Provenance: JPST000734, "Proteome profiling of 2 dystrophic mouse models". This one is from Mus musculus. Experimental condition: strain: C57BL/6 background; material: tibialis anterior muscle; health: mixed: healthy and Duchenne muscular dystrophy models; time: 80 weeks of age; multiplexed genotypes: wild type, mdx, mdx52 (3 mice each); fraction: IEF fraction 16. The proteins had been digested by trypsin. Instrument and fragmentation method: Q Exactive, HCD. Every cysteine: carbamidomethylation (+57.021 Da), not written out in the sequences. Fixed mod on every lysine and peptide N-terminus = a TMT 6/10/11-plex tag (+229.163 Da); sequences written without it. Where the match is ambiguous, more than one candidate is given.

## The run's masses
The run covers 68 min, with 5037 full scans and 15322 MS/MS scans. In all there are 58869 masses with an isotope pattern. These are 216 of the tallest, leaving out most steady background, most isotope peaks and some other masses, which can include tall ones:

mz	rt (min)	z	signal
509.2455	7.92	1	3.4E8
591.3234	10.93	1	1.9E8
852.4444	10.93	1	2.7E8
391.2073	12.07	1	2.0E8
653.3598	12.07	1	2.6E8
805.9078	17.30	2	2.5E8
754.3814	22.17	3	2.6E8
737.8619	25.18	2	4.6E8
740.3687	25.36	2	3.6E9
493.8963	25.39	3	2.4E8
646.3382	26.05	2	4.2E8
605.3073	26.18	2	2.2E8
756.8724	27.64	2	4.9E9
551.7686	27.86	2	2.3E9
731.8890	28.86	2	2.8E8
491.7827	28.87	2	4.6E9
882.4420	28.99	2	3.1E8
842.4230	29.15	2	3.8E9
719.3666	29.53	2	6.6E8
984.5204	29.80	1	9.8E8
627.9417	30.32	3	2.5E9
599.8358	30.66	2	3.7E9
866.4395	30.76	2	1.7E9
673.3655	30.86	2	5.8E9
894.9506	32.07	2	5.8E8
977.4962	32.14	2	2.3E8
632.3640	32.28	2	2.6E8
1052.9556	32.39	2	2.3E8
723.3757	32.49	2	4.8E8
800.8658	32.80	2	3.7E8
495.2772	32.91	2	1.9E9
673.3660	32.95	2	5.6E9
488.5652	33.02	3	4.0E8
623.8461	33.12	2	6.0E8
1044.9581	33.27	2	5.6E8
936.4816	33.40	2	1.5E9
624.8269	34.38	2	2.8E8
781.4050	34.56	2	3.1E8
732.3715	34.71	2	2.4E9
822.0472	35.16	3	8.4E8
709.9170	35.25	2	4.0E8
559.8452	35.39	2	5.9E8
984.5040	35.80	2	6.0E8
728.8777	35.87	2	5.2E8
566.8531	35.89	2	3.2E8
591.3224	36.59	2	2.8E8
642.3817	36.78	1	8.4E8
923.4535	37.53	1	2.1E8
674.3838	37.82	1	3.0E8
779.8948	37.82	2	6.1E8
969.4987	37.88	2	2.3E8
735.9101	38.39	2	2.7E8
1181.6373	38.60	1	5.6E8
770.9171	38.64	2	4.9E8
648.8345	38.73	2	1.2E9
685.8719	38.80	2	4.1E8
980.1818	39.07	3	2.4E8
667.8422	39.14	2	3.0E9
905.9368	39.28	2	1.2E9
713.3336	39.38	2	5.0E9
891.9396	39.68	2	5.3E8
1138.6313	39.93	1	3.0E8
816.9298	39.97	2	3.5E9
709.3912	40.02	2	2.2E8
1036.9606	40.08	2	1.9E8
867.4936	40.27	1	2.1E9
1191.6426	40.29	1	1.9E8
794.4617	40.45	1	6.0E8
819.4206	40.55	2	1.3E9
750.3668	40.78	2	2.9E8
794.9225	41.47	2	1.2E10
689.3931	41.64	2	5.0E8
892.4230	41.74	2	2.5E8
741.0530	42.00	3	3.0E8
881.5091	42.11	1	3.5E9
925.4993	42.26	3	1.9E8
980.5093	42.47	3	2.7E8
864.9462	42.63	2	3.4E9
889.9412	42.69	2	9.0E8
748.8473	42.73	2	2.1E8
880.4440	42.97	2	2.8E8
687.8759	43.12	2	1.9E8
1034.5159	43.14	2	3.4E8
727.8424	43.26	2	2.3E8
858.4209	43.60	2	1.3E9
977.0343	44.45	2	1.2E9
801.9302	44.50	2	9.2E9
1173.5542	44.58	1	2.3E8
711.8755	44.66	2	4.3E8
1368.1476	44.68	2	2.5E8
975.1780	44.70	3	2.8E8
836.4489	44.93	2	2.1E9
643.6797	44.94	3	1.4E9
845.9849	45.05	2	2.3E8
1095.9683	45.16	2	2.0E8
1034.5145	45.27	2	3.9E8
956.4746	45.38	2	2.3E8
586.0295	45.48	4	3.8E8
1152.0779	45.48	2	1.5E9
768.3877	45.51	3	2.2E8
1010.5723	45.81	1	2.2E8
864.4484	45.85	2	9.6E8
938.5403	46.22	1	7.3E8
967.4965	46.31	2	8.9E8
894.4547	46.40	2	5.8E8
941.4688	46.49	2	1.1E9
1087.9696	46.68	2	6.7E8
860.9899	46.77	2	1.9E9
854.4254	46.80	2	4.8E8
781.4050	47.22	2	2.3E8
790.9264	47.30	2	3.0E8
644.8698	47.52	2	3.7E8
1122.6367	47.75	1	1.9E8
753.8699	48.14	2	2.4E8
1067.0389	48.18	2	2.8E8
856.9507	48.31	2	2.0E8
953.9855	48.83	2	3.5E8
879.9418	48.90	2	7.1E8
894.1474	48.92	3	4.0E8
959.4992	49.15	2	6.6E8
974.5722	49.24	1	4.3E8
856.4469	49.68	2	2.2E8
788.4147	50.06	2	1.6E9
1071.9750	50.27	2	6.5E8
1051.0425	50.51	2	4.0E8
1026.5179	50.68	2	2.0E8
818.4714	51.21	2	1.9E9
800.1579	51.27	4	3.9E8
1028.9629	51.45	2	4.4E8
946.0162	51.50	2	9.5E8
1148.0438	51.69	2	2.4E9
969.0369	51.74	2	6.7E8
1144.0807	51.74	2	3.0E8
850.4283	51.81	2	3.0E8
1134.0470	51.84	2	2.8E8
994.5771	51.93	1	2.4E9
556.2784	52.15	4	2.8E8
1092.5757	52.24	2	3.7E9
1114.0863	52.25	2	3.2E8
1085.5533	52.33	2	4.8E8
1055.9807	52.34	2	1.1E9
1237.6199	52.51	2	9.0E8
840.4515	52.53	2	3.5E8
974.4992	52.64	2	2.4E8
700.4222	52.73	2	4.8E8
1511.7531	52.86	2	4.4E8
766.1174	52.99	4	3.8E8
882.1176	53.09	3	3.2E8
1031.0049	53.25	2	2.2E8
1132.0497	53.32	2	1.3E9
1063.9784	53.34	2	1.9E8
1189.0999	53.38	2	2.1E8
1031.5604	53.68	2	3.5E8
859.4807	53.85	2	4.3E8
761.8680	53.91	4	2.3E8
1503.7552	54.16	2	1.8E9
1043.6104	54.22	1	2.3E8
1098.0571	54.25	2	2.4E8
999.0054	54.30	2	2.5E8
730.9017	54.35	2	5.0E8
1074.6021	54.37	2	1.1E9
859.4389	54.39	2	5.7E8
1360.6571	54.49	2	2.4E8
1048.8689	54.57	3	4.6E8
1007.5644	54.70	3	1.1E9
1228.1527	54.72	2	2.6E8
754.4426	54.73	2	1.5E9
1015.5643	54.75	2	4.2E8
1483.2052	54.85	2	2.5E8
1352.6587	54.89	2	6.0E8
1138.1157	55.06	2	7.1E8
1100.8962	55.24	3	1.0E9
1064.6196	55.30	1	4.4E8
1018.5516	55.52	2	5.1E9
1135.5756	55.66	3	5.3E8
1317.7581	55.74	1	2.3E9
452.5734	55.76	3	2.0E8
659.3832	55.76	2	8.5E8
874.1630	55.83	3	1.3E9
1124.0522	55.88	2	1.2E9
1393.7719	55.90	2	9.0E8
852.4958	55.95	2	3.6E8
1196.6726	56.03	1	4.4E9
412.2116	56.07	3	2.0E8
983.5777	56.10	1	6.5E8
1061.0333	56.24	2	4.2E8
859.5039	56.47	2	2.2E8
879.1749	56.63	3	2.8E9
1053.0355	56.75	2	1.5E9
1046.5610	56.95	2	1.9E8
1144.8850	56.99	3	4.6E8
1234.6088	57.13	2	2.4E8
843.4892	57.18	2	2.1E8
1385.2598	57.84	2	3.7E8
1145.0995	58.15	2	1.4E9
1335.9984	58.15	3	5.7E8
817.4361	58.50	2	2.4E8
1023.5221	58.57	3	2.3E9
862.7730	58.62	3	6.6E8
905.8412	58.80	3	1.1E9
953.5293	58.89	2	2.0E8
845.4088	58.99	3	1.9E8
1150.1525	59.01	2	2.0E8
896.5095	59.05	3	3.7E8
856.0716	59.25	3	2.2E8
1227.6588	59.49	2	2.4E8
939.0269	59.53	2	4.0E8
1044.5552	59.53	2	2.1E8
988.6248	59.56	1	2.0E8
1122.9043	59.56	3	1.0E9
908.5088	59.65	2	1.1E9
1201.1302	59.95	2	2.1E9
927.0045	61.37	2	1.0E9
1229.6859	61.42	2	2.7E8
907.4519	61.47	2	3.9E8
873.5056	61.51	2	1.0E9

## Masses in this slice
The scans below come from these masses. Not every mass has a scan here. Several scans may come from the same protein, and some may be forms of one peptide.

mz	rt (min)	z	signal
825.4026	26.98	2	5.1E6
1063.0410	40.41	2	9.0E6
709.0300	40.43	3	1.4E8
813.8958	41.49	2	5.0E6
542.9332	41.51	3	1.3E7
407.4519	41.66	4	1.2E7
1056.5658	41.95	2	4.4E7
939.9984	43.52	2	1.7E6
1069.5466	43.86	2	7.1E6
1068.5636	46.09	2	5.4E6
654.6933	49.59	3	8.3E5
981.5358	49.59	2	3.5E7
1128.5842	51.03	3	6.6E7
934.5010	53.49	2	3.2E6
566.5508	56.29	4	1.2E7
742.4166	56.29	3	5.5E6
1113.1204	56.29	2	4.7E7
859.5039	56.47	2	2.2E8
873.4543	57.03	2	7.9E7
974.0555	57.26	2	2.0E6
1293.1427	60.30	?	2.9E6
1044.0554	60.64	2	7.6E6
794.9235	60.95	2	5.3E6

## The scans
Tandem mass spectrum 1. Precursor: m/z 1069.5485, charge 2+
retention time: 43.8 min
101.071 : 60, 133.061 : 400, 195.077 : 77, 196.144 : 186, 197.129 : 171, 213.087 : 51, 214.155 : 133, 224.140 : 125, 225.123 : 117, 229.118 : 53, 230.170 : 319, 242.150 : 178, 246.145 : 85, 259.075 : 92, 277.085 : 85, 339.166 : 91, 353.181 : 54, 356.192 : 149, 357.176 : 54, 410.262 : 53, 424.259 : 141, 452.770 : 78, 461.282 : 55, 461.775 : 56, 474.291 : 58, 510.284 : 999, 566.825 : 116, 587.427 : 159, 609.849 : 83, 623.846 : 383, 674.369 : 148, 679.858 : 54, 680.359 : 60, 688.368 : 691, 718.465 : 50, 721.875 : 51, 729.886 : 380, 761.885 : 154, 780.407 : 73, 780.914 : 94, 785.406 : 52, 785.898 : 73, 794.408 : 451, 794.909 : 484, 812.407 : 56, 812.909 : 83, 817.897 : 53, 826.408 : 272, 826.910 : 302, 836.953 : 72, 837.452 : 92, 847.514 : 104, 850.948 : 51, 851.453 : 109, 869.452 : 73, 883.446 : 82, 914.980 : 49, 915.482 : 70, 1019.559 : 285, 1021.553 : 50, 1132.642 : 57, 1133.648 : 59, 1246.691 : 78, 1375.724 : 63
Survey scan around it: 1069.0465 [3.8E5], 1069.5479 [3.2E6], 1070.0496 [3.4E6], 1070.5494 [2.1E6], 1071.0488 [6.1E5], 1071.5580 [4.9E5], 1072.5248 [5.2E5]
Proposed peptide: KMEGDLNEM(+15.99)EIQLN (prob. 99%)
Protein: Myosin-4 (Myh4, Q5SX39) (or a close relative)
Marked peaks: y1 (133.061), y2 (246.145), b1 (587.427), b2 (718.465), b3 (847.514), b5 (1019.559), b6 (1132.642), b7 (1246.691), b7 2+ (623.846), b8 (1375.724), b8 2+ (688.368), b9 2+ (761.885), b10 2+ (826.408), y2-NH3 (229.118), y3-H2O (356.192), y3-NH3 (357.176), b8-NH3 2+ (679.858), b10-NH3 2+ (817.897), immonium Q (101.071), intact tag (230.170), b8-NH3 2+ M+1 (680.359), b10 2+ M+1 (826.910), b6 M+1 (1133.648)

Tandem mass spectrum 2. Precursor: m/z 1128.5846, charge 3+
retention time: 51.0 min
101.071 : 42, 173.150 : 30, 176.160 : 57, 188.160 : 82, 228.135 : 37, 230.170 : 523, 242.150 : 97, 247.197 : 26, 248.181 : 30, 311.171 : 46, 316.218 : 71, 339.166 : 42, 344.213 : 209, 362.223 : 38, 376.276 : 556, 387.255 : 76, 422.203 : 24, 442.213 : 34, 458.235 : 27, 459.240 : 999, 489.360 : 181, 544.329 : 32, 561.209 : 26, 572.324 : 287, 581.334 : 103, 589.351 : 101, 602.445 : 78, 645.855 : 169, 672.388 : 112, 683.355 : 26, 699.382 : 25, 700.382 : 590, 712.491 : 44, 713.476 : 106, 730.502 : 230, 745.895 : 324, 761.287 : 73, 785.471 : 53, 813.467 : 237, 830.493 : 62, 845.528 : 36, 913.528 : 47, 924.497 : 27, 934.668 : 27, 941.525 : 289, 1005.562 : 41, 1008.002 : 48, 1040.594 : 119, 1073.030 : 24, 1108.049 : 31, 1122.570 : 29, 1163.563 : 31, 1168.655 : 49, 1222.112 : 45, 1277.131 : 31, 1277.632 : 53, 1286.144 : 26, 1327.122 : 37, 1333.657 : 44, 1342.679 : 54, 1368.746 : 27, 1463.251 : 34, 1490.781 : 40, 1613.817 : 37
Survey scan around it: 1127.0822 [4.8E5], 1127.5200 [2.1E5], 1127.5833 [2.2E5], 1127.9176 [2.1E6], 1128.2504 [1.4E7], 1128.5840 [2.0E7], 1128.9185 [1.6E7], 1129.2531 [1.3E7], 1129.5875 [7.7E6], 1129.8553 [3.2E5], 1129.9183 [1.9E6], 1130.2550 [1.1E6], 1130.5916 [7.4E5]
Proposed peptide: unidentified

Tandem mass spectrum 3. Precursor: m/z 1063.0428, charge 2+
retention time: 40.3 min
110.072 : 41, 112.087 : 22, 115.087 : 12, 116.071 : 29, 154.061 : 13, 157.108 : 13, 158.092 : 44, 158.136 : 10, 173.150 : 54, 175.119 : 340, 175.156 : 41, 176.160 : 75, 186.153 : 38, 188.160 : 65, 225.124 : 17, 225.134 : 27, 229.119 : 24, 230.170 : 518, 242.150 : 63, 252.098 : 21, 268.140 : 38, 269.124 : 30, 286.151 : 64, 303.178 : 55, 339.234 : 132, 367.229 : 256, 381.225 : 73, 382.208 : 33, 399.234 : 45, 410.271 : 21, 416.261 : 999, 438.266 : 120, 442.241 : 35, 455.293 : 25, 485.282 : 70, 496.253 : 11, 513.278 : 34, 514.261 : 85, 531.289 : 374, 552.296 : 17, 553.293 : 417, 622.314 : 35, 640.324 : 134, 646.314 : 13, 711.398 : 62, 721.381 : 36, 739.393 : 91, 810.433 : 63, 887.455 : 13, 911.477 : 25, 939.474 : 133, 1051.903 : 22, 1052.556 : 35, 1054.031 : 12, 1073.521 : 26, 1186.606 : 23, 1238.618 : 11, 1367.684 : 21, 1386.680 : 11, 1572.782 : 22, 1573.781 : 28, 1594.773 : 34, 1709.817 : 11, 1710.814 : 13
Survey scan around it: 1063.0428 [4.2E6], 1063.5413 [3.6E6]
Proposed peptide: HADSVAELGEQIDN(+0.98)LQR (prob. 99%)
Protein: Myosin-4 (Myh4, Q5SX39) (or a close relative)
Marked peaks: y1 (175.119), y2 (303.178), y3 (416.261), y4 (531.289), y5 (646.314), y7 (887.455), y9 (1073.521), y10 (1186.606), y12 (1386.680), y14 (1572.782), b1 (367.229), b2 (438.266), b3 (553.293), b4 (640.324), b5 (739.393), b6 (810.433), b7 (939.474), b8 (1052.556), b10 (1238.618), b14 (1709.817), y1-H2O (157.108), y1-NH3 (158.092), y2-NH3 (286.151), y3-NH3 (399.234), y4-H2O (513.278), y4-NH3 (514.261), b4-H2O (622.314), b5-H2O (721.381), a1 (339.234), a2 (410.271), a5 (711.398), a7 (911.477), prec-H2O 2+ (1054.031), internal ID (229.119), internal QI (242.150), immonium H (110.072), immonium R-NH3 (112.087), intact tag (230.170), y14 M+1 (1573.781), b14 M+1 (1710.814)

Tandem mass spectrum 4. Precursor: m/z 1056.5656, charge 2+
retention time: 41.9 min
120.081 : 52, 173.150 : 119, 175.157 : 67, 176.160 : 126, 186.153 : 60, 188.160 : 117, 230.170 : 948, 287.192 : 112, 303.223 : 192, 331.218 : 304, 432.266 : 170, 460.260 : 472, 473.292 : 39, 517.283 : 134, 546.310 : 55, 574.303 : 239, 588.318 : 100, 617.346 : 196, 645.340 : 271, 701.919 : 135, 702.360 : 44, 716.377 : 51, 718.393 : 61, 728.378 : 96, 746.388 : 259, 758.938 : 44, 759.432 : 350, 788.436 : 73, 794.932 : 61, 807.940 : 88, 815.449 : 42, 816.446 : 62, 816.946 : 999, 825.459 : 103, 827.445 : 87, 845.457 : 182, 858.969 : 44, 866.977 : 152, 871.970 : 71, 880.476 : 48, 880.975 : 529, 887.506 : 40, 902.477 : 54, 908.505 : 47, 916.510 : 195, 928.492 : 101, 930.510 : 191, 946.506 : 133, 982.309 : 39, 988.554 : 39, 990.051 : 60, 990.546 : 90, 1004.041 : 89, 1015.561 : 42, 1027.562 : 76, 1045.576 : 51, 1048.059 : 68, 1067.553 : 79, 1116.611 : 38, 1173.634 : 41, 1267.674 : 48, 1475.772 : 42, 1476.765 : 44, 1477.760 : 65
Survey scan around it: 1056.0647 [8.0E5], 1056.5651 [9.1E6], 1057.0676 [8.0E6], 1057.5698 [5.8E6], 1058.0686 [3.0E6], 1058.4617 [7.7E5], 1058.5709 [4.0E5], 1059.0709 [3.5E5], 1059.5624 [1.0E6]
Proposed peptide: TEGGATVTVKDDQVFS (prob. 99%)
Protein: Myosin-4 (Myh4, Q5SX39)
Marked peaks: y7 (1067.553), y9 (1267.674), b1 (331.218), b2 (460.260), b3 (517.283), b4 (574.303), b5 (645.340), b6 (746.388), b7 (845.457), b8 (946.506), b9 (1045.576), b10 2+ (701.919), b11 2+ (759.432), b12 2+ (816.946), b13 2+ (880.975), b14 2+ (930.510), b15 2+ (1004.041), b6-H2O (728.378), b7-H2O (827.445), b8-H2O (928.492), b9-H2O (1027.562), b12-H2O 2+ (807.940), b13-H2O 2+ (871.970), a1 (303.223), a2 (432.266), a4 (546.310), a5 (617.346), a6 (718.393), prec-NH3 2+ (1048.059), internal KD (473.292), internal KDD (588.318), internal KDDQ (716.377), immonium F (120.081), intact tag (230.170)

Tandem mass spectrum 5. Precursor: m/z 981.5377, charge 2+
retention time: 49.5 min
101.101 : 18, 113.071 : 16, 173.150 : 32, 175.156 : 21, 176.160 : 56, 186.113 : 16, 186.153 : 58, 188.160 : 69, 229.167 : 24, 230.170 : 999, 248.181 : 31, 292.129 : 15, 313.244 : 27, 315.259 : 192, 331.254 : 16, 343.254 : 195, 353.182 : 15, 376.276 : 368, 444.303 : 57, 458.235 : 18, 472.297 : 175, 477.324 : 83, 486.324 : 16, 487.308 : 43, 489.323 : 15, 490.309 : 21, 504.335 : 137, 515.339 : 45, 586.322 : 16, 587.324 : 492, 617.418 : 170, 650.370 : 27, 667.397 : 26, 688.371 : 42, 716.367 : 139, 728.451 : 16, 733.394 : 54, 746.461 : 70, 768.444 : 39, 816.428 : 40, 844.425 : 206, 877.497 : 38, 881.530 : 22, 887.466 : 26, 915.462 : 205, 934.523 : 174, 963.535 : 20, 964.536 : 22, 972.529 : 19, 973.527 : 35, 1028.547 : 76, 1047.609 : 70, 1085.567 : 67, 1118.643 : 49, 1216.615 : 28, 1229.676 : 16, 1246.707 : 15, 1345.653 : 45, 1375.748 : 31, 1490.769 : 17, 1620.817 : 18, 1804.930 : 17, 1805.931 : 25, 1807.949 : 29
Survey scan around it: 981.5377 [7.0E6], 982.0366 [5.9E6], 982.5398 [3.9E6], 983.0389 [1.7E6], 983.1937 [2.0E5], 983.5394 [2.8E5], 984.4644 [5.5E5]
Proposed peptide: IEDEQALGMQ(+0.98)LQK (prob. 99%)
Protein: Myosin-4 (Myh4, Q5SX39) (or a close relative)
Marked peaks: y1 (376.276), y2 (504.335), y3 (617.418), y4 (746.461), y5 (877.497), y6 (934.523), y7 (1047.609), y8 (1118.643), y9 (1246.707), y10 (1375.748), y10 2+ (688.371), y11 (1490.769), b1 (343.254), b2 (472.297), b3 (587.324), b4 (716.367), b5 (844.425), b6 (915.462), b7 (1028.547), b8 (1085.567), b9 (1216.615), b10 (1345.653), y2-H2O (486.324), y2-NH3 (487.308), y4-H2O (728.451), y9-NH3 (1229.676), a1 (315.259), a2 (444.303), a5 (816.428), a6 (887.466), prec-H2O 2+ (972.529), intact tag (230.170)

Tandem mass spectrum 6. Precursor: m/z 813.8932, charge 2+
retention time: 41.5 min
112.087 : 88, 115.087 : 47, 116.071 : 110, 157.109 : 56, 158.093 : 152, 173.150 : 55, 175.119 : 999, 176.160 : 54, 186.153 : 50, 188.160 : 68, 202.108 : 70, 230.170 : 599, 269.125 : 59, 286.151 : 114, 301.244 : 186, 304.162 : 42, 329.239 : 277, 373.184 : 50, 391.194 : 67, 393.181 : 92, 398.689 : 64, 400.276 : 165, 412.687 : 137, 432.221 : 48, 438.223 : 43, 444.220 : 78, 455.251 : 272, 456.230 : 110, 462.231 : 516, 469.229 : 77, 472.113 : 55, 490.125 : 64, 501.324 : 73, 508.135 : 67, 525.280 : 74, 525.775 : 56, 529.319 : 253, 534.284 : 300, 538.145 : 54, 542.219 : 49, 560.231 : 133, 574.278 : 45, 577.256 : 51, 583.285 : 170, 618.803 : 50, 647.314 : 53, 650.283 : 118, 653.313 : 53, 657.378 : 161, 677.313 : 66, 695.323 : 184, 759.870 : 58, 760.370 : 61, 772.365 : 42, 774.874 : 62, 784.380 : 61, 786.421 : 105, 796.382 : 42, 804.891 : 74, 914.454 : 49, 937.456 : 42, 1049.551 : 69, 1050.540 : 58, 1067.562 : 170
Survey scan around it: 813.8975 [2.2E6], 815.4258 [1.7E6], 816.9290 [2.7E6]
Proposed peptide: VAEQELLDASER + a calcium ion in place of two protons (+37.947 Da) (site open) (prob. 90%)
Protein: Myosin-4 (Myh4, Q5SX39)
Marked peaks: y1 (175.119), y2 (304.162), y3 (391.194), y4 (462.231), y5 (577.256), b1 (329.239), b2 (400.276), b3 (529.319), b4 (657.378), b6 (937.456), b7 (1050.540), y1-H2O (157.109), y1-NH3 (158.093), y2-H2O (286.151), y3-H2O (373.184), y4-H2O (444.220), y5-NH3 (560.231), a1 (301.244), a3 (501.324), prec-H2O 2+ (804.891), immonium R-NH3 (112.087), intact tag (230.170)

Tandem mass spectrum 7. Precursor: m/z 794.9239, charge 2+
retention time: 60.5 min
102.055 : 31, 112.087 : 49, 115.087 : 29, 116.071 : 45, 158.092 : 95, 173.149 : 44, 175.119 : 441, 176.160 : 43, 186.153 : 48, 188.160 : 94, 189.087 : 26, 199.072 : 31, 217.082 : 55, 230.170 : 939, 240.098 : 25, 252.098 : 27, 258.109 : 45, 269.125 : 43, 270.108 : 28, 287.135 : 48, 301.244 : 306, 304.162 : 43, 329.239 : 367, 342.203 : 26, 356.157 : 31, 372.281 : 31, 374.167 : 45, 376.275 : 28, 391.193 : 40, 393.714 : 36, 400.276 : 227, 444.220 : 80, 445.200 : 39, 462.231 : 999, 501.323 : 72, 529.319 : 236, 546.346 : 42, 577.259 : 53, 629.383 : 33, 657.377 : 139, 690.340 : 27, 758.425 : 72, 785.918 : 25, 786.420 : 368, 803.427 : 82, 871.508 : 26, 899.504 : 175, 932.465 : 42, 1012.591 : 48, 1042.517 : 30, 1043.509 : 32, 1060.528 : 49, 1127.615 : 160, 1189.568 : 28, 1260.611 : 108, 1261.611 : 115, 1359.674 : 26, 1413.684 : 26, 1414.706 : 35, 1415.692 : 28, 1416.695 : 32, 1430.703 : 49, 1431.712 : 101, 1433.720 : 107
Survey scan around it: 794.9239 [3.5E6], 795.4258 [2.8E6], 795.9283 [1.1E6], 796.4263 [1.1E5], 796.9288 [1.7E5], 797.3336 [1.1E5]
Relative to scan 6, this peptide measures about 37.94 Da lighter. The peaks in common include scan 6's b2, b3, b4, y1, y2, y3, y4 and y5. Moved by the same mass: scan 6's b6 to 899.504, b7 to 1012.591.
Proposed peptide: VAEQELLDASER (prob. 99%)
Protein: Myosin-4 (Myh4, Q5SX39)
Marked peaks: y1 (175.119), y2 (304.162), y3 (391.193), y4 (462.231), y5 (577.259), y6 (690.340), y7 (803.427), y8 (932.465), y9 (1060.528), y10 (1189.568), y11 (1260.611), b1 (329.239), b2 (400.276), b3 (529.319), b4 (657.377), b5 (786.420), b6 (899.504), b7 (1012.591), b8 (1127.615), y1-NH3 (158.092), y2-NH3 (287.135), y3-NH3 (374.167), y4-H2O (444.220), y4-NH3 (445.200), y9-H2O (1042.517), y9-NH3 (1043.509), a1 (301.244), a2 (372.281), a3 (501.323), a4 (629.383), a5 (758.425), a6 (871.508), prec-H2O 2+ (785.918), internal SE-CO (189.087), internal SE-H2O (199.072), internal SE (217.082), internal EQ-H2O (240.098), internal EQ (258.109), internal LLD (342.203), immonium E (102.055), immonium R-NH3 (112.087), intact tag (230.170), y11 M+1 (1261.611)

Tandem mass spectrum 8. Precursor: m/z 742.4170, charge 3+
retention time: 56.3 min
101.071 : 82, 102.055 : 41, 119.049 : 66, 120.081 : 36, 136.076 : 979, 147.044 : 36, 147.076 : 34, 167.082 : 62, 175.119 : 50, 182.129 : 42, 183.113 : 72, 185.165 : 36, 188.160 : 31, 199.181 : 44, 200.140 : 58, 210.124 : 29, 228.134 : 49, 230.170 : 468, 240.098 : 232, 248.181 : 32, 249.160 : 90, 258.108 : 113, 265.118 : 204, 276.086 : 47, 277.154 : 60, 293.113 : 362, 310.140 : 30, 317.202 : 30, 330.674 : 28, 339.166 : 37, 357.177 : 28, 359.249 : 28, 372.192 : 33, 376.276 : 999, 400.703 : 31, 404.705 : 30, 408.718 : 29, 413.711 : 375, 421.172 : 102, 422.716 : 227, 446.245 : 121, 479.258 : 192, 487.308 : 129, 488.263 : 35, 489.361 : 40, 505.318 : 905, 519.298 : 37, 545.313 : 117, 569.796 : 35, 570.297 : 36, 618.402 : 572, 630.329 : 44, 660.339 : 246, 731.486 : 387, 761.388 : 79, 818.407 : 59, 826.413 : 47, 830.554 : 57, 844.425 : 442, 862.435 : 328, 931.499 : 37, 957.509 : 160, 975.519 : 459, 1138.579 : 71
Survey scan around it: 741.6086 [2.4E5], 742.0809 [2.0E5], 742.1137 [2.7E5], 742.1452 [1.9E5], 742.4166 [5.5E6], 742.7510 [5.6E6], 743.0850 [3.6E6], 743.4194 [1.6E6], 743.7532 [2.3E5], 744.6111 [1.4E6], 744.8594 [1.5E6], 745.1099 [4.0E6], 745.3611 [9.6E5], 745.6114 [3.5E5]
Proposed peptide: SEVDTTLYEQVLLEK (prob. 99%)
Protein: Anoctamin-10 (Ano10, Q8BH79)
Marked peaks: y1 (376.276), y2 (505.318), y3 (618.402), y4 (731.486), y5 (830.554), b1 (317.202), b2 (446.245), b3 (545.313), b4 (660.339), b5 (761.388), b6 (862.435), b7 (975.519), b8 (1138.579), y1-NH3 (359.249), y2-H2O (487.308), b6-H2O (844.425), b7-H2O (957.509), internal QV-CO (200.140), internal QV (228.134), internal EQ-H2O (240.098), internal LY-CO (249.160), internal EQ (258.108), internal YE-CO (265.118), internal LY (277.154), internal YE (293.113), internal EQV-H2O (339.166), internal EQV (357.177), internal YEQ (421.172), immonium Q (101.071), immonium E (102.055), immonium Y (136.076), intact tag (230.170)

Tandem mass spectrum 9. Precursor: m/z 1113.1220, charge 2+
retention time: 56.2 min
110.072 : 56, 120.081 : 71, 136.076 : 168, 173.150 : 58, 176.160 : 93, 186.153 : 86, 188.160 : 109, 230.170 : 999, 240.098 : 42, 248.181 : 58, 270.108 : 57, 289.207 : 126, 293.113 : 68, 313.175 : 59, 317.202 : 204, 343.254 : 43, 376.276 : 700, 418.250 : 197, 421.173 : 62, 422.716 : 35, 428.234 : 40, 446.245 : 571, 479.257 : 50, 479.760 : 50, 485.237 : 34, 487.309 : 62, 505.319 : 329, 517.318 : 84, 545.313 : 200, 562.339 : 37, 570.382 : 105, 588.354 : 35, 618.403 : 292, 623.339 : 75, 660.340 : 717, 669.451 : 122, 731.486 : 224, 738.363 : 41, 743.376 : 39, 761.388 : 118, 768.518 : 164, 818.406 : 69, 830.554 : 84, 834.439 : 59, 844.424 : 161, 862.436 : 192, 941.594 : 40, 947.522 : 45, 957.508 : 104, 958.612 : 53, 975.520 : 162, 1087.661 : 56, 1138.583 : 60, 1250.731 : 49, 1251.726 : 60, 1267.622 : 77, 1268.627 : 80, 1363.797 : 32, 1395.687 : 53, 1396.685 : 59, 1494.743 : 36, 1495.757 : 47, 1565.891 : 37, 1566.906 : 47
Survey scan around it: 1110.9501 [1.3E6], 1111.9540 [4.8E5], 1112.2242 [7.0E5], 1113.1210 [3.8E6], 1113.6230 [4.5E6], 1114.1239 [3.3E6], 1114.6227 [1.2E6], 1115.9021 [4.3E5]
The same neutral mass as scan 8, at another charge and at about the same time. The peaks in common include scan 8's b6, b7, b8, y1, y2, y3, y4 and y5.
Proposed peptide: SEVDTTLYEQVLLEK (prob. 99%)
Protein: Anoctamin-10 (Ano10, Q8BH79)
Marked peaks: y1 (376.276), y2 (505.319), y3 (618.403), y4 (731.486), y5 (830.554), y6 (958.612), y7 (1087.661), y9 (1363.797), y11 (1565.891), b1 (317.202), b2 (446.245), b3 (545.313), b4 (660.340), b5 (761.388), b6 (862.436), b7 (975.520), b8 (1138.583), b9 (1267.622), b10 (1395.687), b11 (1494.743), y2-H2O (487.309), y6-NH3 (941.594), b2-H2O (428.234), b5-H2O (743.376), b6-H2O (844.424), b7-H2O (957.508), a1 (289.207), a2 (418.250), a3 (517.318), a6 (834.439), a7 (947.522), internal YE (293.113), internal YEQ (421.173), immonium Y (136.076), intact tag (230.170), b9 M+1 (1268.627), b10 M+1 (1396.685), b11 M+1 (1495.757), y11 M+1 (1566.906)

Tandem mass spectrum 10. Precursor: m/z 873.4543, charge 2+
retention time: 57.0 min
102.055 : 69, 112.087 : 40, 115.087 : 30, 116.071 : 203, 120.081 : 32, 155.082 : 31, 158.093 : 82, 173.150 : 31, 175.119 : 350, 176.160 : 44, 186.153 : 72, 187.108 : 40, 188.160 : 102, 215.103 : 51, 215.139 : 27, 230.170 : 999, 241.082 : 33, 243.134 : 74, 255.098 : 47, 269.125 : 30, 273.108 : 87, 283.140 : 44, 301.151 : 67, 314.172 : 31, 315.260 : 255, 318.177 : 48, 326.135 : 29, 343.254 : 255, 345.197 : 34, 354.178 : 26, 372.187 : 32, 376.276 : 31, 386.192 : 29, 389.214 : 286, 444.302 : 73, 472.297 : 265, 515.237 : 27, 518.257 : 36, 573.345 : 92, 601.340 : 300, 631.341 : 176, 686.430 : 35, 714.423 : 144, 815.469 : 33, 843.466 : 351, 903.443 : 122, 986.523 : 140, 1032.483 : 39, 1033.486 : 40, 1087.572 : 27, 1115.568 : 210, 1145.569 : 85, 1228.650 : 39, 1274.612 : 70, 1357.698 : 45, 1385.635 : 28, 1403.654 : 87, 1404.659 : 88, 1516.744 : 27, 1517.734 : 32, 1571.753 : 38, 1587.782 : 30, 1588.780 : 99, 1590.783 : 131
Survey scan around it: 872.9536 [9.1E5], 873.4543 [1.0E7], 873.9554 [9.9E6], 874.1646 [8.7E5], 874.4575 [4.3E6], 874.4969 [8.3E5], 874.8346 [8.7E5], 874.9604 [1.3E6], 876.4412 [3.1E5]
Proposed peptide: IEELEE(+14.02)EIEAE(+14.02)R (prob. 45%); or IEELEE(+14.02)ELEAE(+14.02)R (prob. 45%)
Protein: Myosin-4 (Myh4, Q5SX39) (or a close relative)
Marked peaks (top candidate): y1 (175.119), y2 (318.177), y3 (389.214), y4 (518.257), y5 (631.341), y7 (903.443), y8 (1032.483), y9 (1145.569), y10 (1274.612), y11 (1403.654), b1 (343.254), b2 (472.297), b3 (601.340), b4 (714.423), b5 (843.466), b6 (986.523), b7 (1115.568), b8 (1228.650), b9 (1357.698), y1-NH3 (158.093), y2-NH3 (301.151), y3-NH3 (372.187), y11-H2O (1385.635), a1 (315.260), a2 (444.302), a3 (573.345), a4 (686.430), a5 (815.469), a7 (1087.572), internal AE(+14.02)-CO (187.108), internal AE(+14.02) (215.103), internal EL-CO (215.139), internal EL (243.134), internal EE(+14.02)-H2O (255.098), internal EE(+14.02) (273.108), internal IEA (314.172), internal LEE(+14.02) (386.192), internal ELEE(+14.02) (515.237), immonium E (102.055), immonium R-NH3 (112.087), intact tag (230.170), y8 M+1 (1033.486), y11 M+1 (1404.659)

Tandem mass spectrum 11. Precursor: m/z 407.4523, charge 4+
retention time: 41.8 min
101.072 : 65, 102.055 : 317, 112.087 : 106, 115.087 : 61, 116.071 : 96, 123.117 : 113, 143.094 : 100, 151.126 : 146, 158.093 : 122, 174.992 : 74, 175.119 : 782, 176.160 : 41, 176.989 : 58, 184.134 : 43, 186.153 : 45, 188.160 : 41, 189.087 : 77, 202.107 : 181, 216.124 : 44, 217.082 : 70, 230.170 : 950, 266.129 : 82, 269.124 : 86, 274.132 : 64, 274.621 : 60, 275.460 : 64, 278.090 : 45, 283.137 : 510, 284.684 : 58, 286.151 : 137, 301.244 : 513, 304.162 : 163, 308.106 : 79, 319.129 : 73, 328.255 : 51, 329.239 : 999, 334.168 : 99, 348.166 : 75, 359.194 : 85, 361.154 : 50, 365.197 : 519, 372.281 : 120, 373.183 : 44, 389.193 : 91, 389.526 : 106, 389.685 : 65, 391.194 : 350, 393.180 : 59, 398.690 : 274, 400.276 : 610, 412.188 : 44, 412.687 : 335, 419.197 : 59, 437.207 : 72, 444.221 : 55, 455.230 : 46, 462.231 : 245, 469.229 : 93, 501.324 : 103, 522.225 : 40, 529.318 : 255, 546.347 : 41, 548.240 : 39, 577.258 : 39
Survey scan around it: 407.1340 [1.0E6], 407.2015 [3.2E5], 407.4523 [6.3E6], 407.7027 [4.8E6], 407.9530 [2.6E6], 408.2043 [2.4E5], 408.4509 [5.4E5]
The same neutral mass as scan 6, at another charge and at about the same time. A modification may sit on another residue here, which would move the fragments between the two sites. Recurring here: scan 6's b1, b2, b3, y1, y2, y3 and y4.
Proposed peptide: VAEQELLDASER and a calcium ion in place of two protons (+37.947 Da), position not fixed by the fragments (prob. 90%)
Protein: Myosin-4 (Myh4, Q5SX39)
Marked peaks: y1 (175.119), y2 (304.162), y3 (391.194), y4 (462.231), y5 2+ (308.106), b1 (329.239), b2 (400.276), b3 (529.318), y1-NH3 (158.093), y2-H2O (286.151), y3-H2O (373.183), y4-H2O (444.221), y7-H2O 2+ (412.188), a1 (301.244), a2 (372.281), a3 (501.324), internal SE-CO (189.087), internal SE (217.082), immonium Q (101.072), immonium E (102.055), immonium R-NH3 (112.087), intact tag (230.170)

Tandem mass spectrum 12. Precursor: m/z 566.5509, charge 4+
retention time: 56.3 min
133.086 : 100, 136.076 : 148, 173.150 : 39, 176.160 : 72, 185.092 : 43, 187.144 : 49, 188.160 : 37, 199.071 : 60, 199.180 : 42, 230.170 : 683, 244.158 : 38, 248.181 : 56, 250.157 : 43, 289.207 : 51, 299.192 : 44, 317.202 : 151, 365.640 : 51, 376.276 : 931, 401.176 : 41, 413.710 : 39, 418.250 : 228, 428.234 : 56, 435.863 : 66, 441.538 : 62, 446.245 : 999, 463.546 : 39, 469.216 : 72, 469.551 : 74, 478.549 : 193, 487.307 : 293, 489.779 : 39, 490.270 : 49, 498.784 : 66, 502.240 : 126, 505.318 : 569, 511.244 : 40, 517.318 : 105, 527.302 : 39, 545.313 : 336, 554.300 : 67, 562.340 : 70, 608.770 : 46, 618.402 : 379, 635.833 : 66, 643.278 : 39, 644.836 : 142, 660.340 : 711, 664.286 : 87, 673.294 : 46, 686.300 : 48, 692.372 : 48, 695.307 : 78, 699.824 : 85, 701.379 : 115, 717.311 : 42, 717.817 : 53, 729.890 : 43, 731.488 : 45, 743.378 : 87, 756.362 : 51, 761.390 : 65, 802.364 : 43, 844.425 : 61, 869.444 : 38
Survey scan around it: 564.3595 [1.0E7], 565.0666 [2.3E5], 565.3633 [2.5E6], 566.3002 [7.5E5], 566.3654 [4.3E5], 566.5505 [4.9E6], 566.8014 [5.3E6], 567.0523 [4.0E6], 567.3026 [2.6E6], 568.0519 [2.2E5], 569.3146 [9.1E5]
Against scan 9, the neutral mass is about 37.95 Da heavier. The peaks in common include that scan's b2, b3, b4, b5, y1, y2, y3 and y4.
Proposed peptide: SEVDTTLYEQVLLEK, carrying a calcium ion in place of two protons (+37.947 Da) at an undetermined site (prob. 90%)
Protein: Anoctamin-10 (Ano10, Q8BH79)
Marked peaks: y1 (376.276), y2 (505.318), y3 (618.402), y4 (731.488), y8 2+ (644.836), y9 2+ (701.379), b1 (317.202), b2 (446.245), b3 (545.313), b4 (660.340), b5 (761.390), y2-H2O (487.307), y2-H2O 2+ (244.158), y7-H2O 2+ (554.300), y8-H2O 2+ (635.833), y9-H2O 2+ (692.372), b2-H2O (428.234), b3-H2O (527.302), b5-H2O (743.378), b6-H2O (844.425), a1 (289.207), a2 (418.250), a3 (517.318), immonium Y (136.076), intact tag (230.170)

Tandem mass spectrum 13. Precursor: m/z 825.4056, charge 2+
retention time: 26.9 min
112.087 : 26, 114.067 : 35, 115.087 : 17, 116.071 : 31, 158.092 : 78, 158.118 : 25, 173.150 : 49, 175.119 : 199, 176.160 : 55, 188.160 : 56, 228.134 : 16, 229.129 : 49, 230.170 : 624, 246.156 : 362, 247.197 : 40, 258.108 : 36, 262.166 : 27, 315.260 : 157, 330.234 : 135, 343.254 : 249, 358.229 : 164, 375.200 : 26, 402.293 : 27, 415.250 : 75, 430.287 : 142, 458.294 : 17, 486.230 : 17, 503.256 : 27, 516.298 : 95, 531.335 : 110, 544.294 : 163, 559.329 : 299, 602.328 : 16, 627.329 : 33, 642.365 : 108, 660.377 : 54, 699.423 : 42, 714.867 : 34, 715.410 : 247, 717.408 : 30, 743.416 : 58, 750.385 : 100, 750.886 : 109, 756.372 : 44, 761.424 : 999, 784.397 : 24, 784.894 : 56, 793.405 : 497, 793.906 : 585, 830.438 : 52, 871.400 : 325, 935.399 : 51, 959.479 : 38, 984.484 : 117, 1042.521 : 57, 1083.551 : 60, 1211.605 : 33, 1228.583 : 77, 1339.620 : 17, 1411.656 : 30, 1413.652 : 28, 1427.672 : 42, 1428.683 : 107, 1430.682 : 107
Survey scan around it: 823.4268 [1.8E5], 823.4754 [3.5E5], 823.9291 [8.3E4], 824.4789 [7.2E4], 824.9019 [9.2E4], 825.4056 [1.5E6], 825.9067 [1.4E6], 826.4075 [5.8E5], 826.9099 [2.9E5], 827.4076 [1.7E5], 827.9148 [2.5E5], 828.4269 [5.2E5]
Proposed peptide: QGEM(+15.99)EDIVQEAR (prob. 99%)
Protein: Myosin-4 (Myh4, Q5SX39) (or a close relative)
Marked peaks: y1 (175.119), y2 (246.156), y3 (375.200), y4 (503.256), y5 (602.328), y6 (715.410), y7 (830.438), y8 (959.479), b1 (358.229), b2 (415.250), b3 (544.294), b6 (935.399), y1-NH3 (158.092), y2-NH3 (229.129), y4-NH3 (486.230), y9-CH4SO (1042.521), y11-CH4SO (1228.583), b4-CH4SO (627.329), b5-CH4SO (756.372), b6-CH4SO (871.400), b7-CH4SO (984.484), b8-CH4SO (1083.551), b9-CH4SO (1211.605), a1 (330.234), a3 (516.298), prec-CH4SO 2+ (793.405), immonium R-NH3 (112.087), intact tag (230.170), prec-CH4SO 2+ M+1 (793.906)

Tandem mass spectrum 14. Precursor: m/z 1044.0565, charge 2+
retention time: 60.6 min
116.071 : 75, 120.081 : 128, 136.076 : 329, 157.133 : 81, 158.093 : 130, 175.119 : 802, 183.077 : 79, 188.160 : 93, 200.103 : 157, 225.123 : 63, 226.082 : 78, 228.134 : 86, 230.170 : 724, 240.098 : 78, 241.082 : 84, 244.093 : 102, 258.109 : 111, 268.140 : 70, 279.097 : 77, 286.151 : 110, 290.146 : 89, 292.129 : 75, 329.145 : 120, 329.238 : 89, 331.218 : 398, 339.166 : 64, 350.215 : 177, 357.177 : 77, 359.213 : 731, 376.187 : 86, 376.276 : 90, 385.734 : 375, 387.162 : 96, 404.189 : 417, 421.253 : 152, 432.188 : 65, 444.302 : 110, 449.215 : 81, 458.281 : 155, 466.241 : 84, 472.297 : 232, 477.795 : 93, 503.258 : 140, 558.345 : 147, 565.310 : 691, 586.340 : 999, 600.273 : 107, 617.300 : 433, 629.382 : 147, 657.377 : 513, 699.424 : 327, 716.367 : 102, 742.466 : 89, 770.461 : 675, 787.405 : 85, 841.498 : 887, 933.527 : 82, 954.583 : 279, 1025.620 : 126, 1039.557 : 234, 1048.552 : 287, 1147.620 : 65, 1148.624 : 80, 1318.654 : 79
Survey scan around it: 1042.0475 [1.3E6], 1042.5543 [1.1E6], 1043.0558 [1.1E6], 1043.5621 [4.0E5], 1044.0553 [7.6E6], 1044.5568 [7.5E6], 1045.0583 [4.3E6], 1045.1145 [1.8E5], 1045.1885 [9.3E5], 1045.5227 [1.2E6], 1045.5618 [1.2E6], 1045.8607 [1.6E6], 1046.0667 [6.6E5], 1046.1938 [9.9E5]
Proposed peptide: ELNALYDVFLDVYQR (prob. 99%)
Protein: Deoxyribonuclease-1-like 1 (Dnase1l1, Q9D7J6)
Marked peaks: y1 (175.119), y3 (466.241), y4 (565.310), y8 (1039.557), b1 (359.213), b2 (472.297), b3 (586.340), b4 (657.377), b5 (770.461), b6 (933.527), b7 (1048.552), b8 (1147.620), y1-NH3 (158.093), y2-NH3 (286.151), y3-NH3 (449.215), a1 (331.218), a2 (444.302), a3 (558.345), a4 (629.382), a5 (742.466), internal LN (228.134), internal YD (279.097), internal YQ (292.129), internal FLD (376.187), immonium F (120.081), immonium Y (136.076), intact tag (230.170), b8 M+1 (1148.624)

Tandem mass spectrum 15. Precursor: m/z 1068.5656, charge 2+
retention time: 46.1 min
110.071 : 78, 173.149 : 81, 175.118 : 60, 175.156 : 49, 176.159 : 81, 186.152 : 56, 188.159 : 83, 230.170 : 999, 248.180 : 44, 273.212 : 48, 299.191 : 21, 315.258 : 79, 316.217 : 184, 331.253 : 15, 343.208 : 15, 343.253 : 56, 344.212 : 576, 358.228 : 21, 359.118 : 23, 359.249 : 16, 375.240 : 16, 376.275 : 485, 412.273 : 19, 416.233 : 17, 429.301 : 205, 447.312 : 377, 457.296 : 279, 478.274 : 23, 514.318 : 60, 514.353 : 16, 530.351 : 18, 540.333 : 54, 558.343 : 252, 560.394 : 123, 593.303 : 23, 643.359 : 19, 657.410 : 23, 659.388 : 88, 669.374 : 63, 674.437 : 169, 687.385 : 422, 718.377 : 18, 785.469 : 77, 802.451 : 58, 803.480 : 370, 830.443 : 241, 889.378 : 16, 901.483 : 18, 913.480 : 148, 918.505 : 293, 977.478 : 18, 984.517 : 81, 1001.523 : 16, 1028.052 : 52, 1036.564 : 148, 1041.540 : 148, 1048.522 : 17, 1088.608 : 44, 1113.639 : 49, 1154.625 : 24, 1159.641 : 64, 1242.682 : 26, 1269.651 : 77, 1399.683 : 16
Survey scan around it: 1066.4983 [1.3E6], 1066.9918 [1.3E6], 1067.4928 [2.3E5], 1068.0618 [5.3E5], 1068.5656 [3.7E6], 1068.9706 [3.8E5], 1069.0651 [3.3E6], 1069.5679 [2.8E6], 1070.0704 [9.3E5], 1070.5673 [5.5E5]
Proposed peptide: NLTEE(+14.02)M(+15.99)AGLDENIAK (prob. 90%)
Protein: Myosin-4 (Myh4, Q5SX39) (or a close relative)
Marked peaks: y1 (376.275), y2 (447.312), y3 (560.394), y4 (674.437), y5 (803.480), y6 (918.505), y8 (1088.608), y9 (1159.641), b1 (344.212), b2 (457.296), b3 (558.343), b4 (687.385), b5 (830.443), b6 (977.478), b7 (1048.522), y1-NH3 (359.249), y4-NH3 (657.410), y5-H2O (785.469), y6-NH3 (901.483), y10-CH4SO (1242.682), b3-H2O (540.333), b4-H2O (669.374), b6-CH4SO (913.480), b7-CH4SO (984.517), b8-CH4SO (1041.540), b9-CH4SO (1154.625), b10-CH4SO (1269.651), a1 (316.217), a2 (429.301), a3 (530.351), a4 (659.388), a5 (802.451), prec-CH4SO 2+ (1036.564), internal DEN (359.118), intact tag (230.170)

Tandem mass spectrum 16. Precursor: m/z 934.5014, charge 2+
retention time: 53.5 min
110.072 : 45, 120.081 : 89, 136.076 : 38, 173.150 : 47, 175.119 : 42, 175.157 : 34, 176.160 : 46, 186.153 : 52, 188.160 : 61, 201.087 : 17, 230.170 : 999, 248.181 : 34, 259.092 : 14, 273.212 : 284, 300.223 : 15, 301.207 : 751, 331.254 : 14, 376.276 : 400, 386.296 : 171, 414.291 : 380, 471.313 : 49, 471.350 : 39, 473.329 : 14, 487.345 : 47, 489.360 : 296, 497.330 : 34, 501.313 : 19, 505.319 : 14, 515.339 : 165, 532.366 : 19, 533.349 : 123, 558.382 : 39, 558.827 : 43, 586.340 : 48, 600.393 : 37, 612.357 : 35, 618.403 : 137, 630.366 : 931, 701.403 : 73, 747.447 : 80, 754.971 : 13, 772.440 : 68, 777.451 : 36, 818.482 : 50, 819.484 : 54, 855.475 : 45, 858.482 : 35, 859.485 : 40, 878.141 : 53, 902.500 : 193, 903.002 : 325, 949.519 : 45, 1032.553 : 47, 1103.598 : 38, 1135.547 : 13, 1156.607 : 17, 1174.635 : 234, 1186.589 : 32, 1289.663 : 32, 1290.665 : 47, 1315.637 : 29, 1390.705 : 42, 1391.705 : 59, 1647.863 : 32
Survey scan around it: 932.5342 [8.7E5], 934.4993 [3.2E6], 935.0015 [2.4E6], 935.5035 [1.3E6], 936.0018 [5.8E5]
Proposed peptide: AITDAAM(+15.99)MAEELK (prob. 98%)
Protein: Myosin-4 (Myh4, Q5SX39) (or a close relative)
Marked peaks: y1 (376.276), y2 (489.360), y3 (618.403), y4 (747.447), y5 (818.482), y6 (949.519), b1 (301.207), b2 (414.291), b3 (515.339), b4 (630.366), b5 (701.403), b6 (772.440), y2-H2O (471.350), y3-H2O (600.393), y7-CH4SO (1032.553), y8-CH4SO (1103.598), y9-CH4SO (1174.635), y10-CH4SO (1289.663), y11-CH4SO (1390.705), b3-H2O (497.330), b4-H2O (612.357), b7-CH4SO (855.475), b11-CH4SO (1315.637), a1 (273.212), a2 (386.296), a3 (487.345), prec-CH4SO 2+ (902.500), internal AE (201.087), internal EE (259.092), intact tag (230.170), prec-CH4SO 2+ M+1 (903.002), y10-CH4SO M+1 (1290.665), y11-CH4SO M+1 (1391.705)

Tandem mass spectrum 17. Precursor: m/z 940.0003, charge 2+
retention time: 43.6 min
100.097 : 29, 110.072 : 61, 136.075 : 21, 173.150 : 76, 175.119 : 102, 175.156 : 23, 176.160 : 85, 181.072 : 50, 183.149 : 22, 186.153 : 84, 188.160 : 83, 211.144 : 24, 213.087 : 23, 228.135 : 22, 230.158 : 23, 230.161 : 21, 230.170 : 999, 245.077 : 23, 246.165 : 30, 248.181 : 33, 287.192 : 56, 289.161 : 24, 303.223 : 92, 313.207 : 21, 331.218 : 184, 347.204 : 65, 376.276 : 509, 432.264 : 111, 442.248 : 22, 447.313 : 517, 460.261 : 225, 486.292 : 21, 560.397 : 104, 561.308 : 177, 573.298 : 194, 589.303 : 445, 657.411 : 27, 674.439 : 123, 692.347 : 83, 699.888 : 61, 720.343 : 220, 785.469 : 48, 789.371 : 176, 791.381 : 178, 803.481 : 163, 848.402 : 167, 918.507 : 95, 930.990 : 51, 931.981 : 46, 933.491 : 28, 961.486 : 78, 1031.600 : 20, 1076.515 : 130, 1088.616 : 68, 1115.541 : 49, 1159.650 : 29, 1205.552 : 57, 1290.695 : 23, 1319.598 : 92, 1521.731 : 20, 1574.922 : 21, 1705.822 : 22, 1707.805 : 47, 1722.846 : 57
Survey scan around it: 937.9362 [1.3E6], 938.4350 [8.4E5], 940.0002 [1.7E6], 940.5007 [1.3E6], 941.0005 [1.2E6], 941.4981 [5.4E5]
Relative to scan 15, the neutral mass is about 257.13 Da lighter. Recurring here: scan 15's y1, y2, y3, y4, y5, y6, y8 and y9. Moved by the same mass: scan 15's b6 to 720.343 (b4 here), b7 to 791.381 (b5 here).
Proposed peptide: TEEMAGLDENIAK (prob. 99%)
Protein: Myosin-4 (Myh4, Q5SX39) (or a close relative)
Marked peaks: y1 (376.276), y2 (447.313), y3 (560.397), y4 (674.439), y5 (803.481), y6 (918.507), y7 (1031.600), y8 (1088.616), y9 (1159.650), y10 (1290.695), b1 (331.218), b2 (460.261), b3 (589.303), b4 (720.343), b5 (791.381), b6 (848.402), b7 (961.486), b8 (1076.515), b9 (1205.552), b10 (1319.598), y4-NH3 (657.411), y5-H2O (785.469), b2-H2O (442.248), a1 (303.223), a2 (432.264), a3 (561.308), a4 (692.347), a7 (933.491), prec-H2O 2+ (930.990), internal NI (228.135), internal DE (245.077), intact tag (230.170)

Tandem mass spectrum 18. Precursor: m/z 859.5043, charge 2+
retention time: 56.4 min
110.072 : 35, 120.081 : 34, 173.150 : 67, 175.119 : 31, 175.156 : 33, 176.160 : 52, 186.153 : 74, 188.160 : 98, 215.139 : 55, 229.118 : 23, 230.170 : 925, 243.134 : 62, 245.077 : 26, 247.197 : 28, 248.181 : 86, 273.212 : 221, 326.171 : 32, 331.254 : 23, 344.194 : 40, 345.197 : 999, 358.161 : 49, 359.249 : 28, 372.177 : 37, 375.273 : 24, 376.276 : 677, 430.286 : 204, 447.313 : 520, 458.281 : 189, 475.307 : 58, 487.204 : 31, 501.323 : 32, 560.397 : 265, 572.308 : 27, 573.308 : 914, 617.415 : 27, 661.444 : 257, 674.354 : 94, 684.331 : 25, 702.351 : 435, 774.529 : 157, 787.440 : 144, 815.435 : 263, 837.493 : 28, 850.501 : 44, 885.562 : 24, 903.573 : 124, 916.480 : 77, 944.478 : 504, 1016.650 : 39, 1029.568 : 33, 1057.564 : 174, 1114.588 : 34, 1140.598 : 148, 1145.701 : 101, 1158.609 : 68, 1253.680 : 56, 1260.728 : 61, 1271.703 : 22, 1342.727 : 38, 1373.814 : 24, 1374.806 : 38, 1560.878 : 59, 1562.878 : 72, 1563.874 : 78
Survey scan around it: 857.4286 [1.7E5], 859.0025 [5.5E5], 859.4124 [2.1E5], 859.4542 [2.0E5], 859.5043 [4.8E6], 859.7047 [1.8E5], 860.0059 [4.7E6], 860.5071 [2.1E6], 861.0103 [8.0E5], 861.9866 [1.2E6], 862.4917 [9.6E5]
Proposed peptide: unknown

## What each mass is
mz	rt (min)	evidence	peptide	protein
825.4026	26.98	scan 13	QGEM(+15.99)EDIVQEAR	Myh4 (or a close relative)
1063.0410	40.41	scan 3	HADSVAELGEQIDN(+0.98)LQR	Myh4 (or a close relative)
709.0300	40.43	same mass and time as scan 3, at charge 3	HADSVAELGEQIDN(+0.98)LQR	Myh4 (or a close relative)
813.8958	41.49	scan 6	VAEQELLDASER with a calcium ion in place of two protons (+37.947 Da) (unlocalised)	Myh4
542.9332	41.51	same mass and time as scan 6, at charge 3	VAEQELLDASER + a calcium ion in place of two protons (+37.947 Da) (site open)	Myh4
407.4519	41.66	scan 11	VAEQELLDASER + a calcium ion in place of two protons (+37.947 Da) (site open)	Myh4
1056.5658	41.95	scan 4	TEGGATVTVKDDQVFS	Myh4
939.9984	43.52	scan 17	TEEMAGLDENIAK	Myh4 (or a close relative)
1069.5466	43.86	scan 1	KMEGDLNEM(+15.99)EIQLN	Myh4 (or a close relative)
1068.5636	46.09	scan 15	NLTEE(+14.02)M(+15.99)AGLDENIAK	Myh4 (or a close relative)
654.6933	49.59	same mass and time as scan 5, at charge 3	IEDEQALGMQ(+0.98)LQK	Myh4 (or a close relative)
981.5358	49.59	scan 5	IEDEQALGMQ(+0.98)LQK	Myh4 (or a close relative)
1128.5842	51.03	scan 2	unassigned	-
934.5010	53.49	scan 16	AITDAAM(+15.99)MAEELK	Myh4 (or a close relative)
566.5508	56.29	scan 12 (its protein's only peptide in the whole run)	SEVDTTLYEQVLLEK with a calcium ion in place of two protons (+37.947 Da); the site is not settled	Ano10 (rests on one peptide)
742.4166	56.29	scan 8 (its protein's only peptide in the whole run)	SEVDTTLYEQVLLEK	Ano10 (rests on one peptide)
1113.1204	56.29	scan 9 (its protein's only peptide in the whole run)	SEVDTTLYEQVLLEK	Ano10 (rests on one peptide)
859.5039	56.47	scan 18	unassigned	-
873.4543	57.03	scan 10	IEELEE(+14.02)EIEAE(+14.02)R (I or L uncertain)	Myh4 (or a close relative)
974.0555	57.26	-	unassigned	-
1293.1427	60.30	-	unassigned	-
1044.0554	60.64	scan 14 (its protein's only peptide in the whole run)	ELNALYDVFLDVYQR	Dnase1l1 (rests on one peptide)
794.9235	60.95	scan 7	VAEQELLDASER	Myh4

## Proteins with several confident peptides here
- Scans 1, 3, 4, 5, 6, 7, 10, 11, 13, 15, 16 and 17: 10 peptides of Myosin-4 (Myh4, Q5SX39). These scans cover residues 64-79, 981-995, 1098-1110, 1119-1130, 1200-1216, 1621-1634, 1705-1716, 1742-1753 and 1762-1774 of its 1939 residues. 8 of the peptides could also come from a close relative.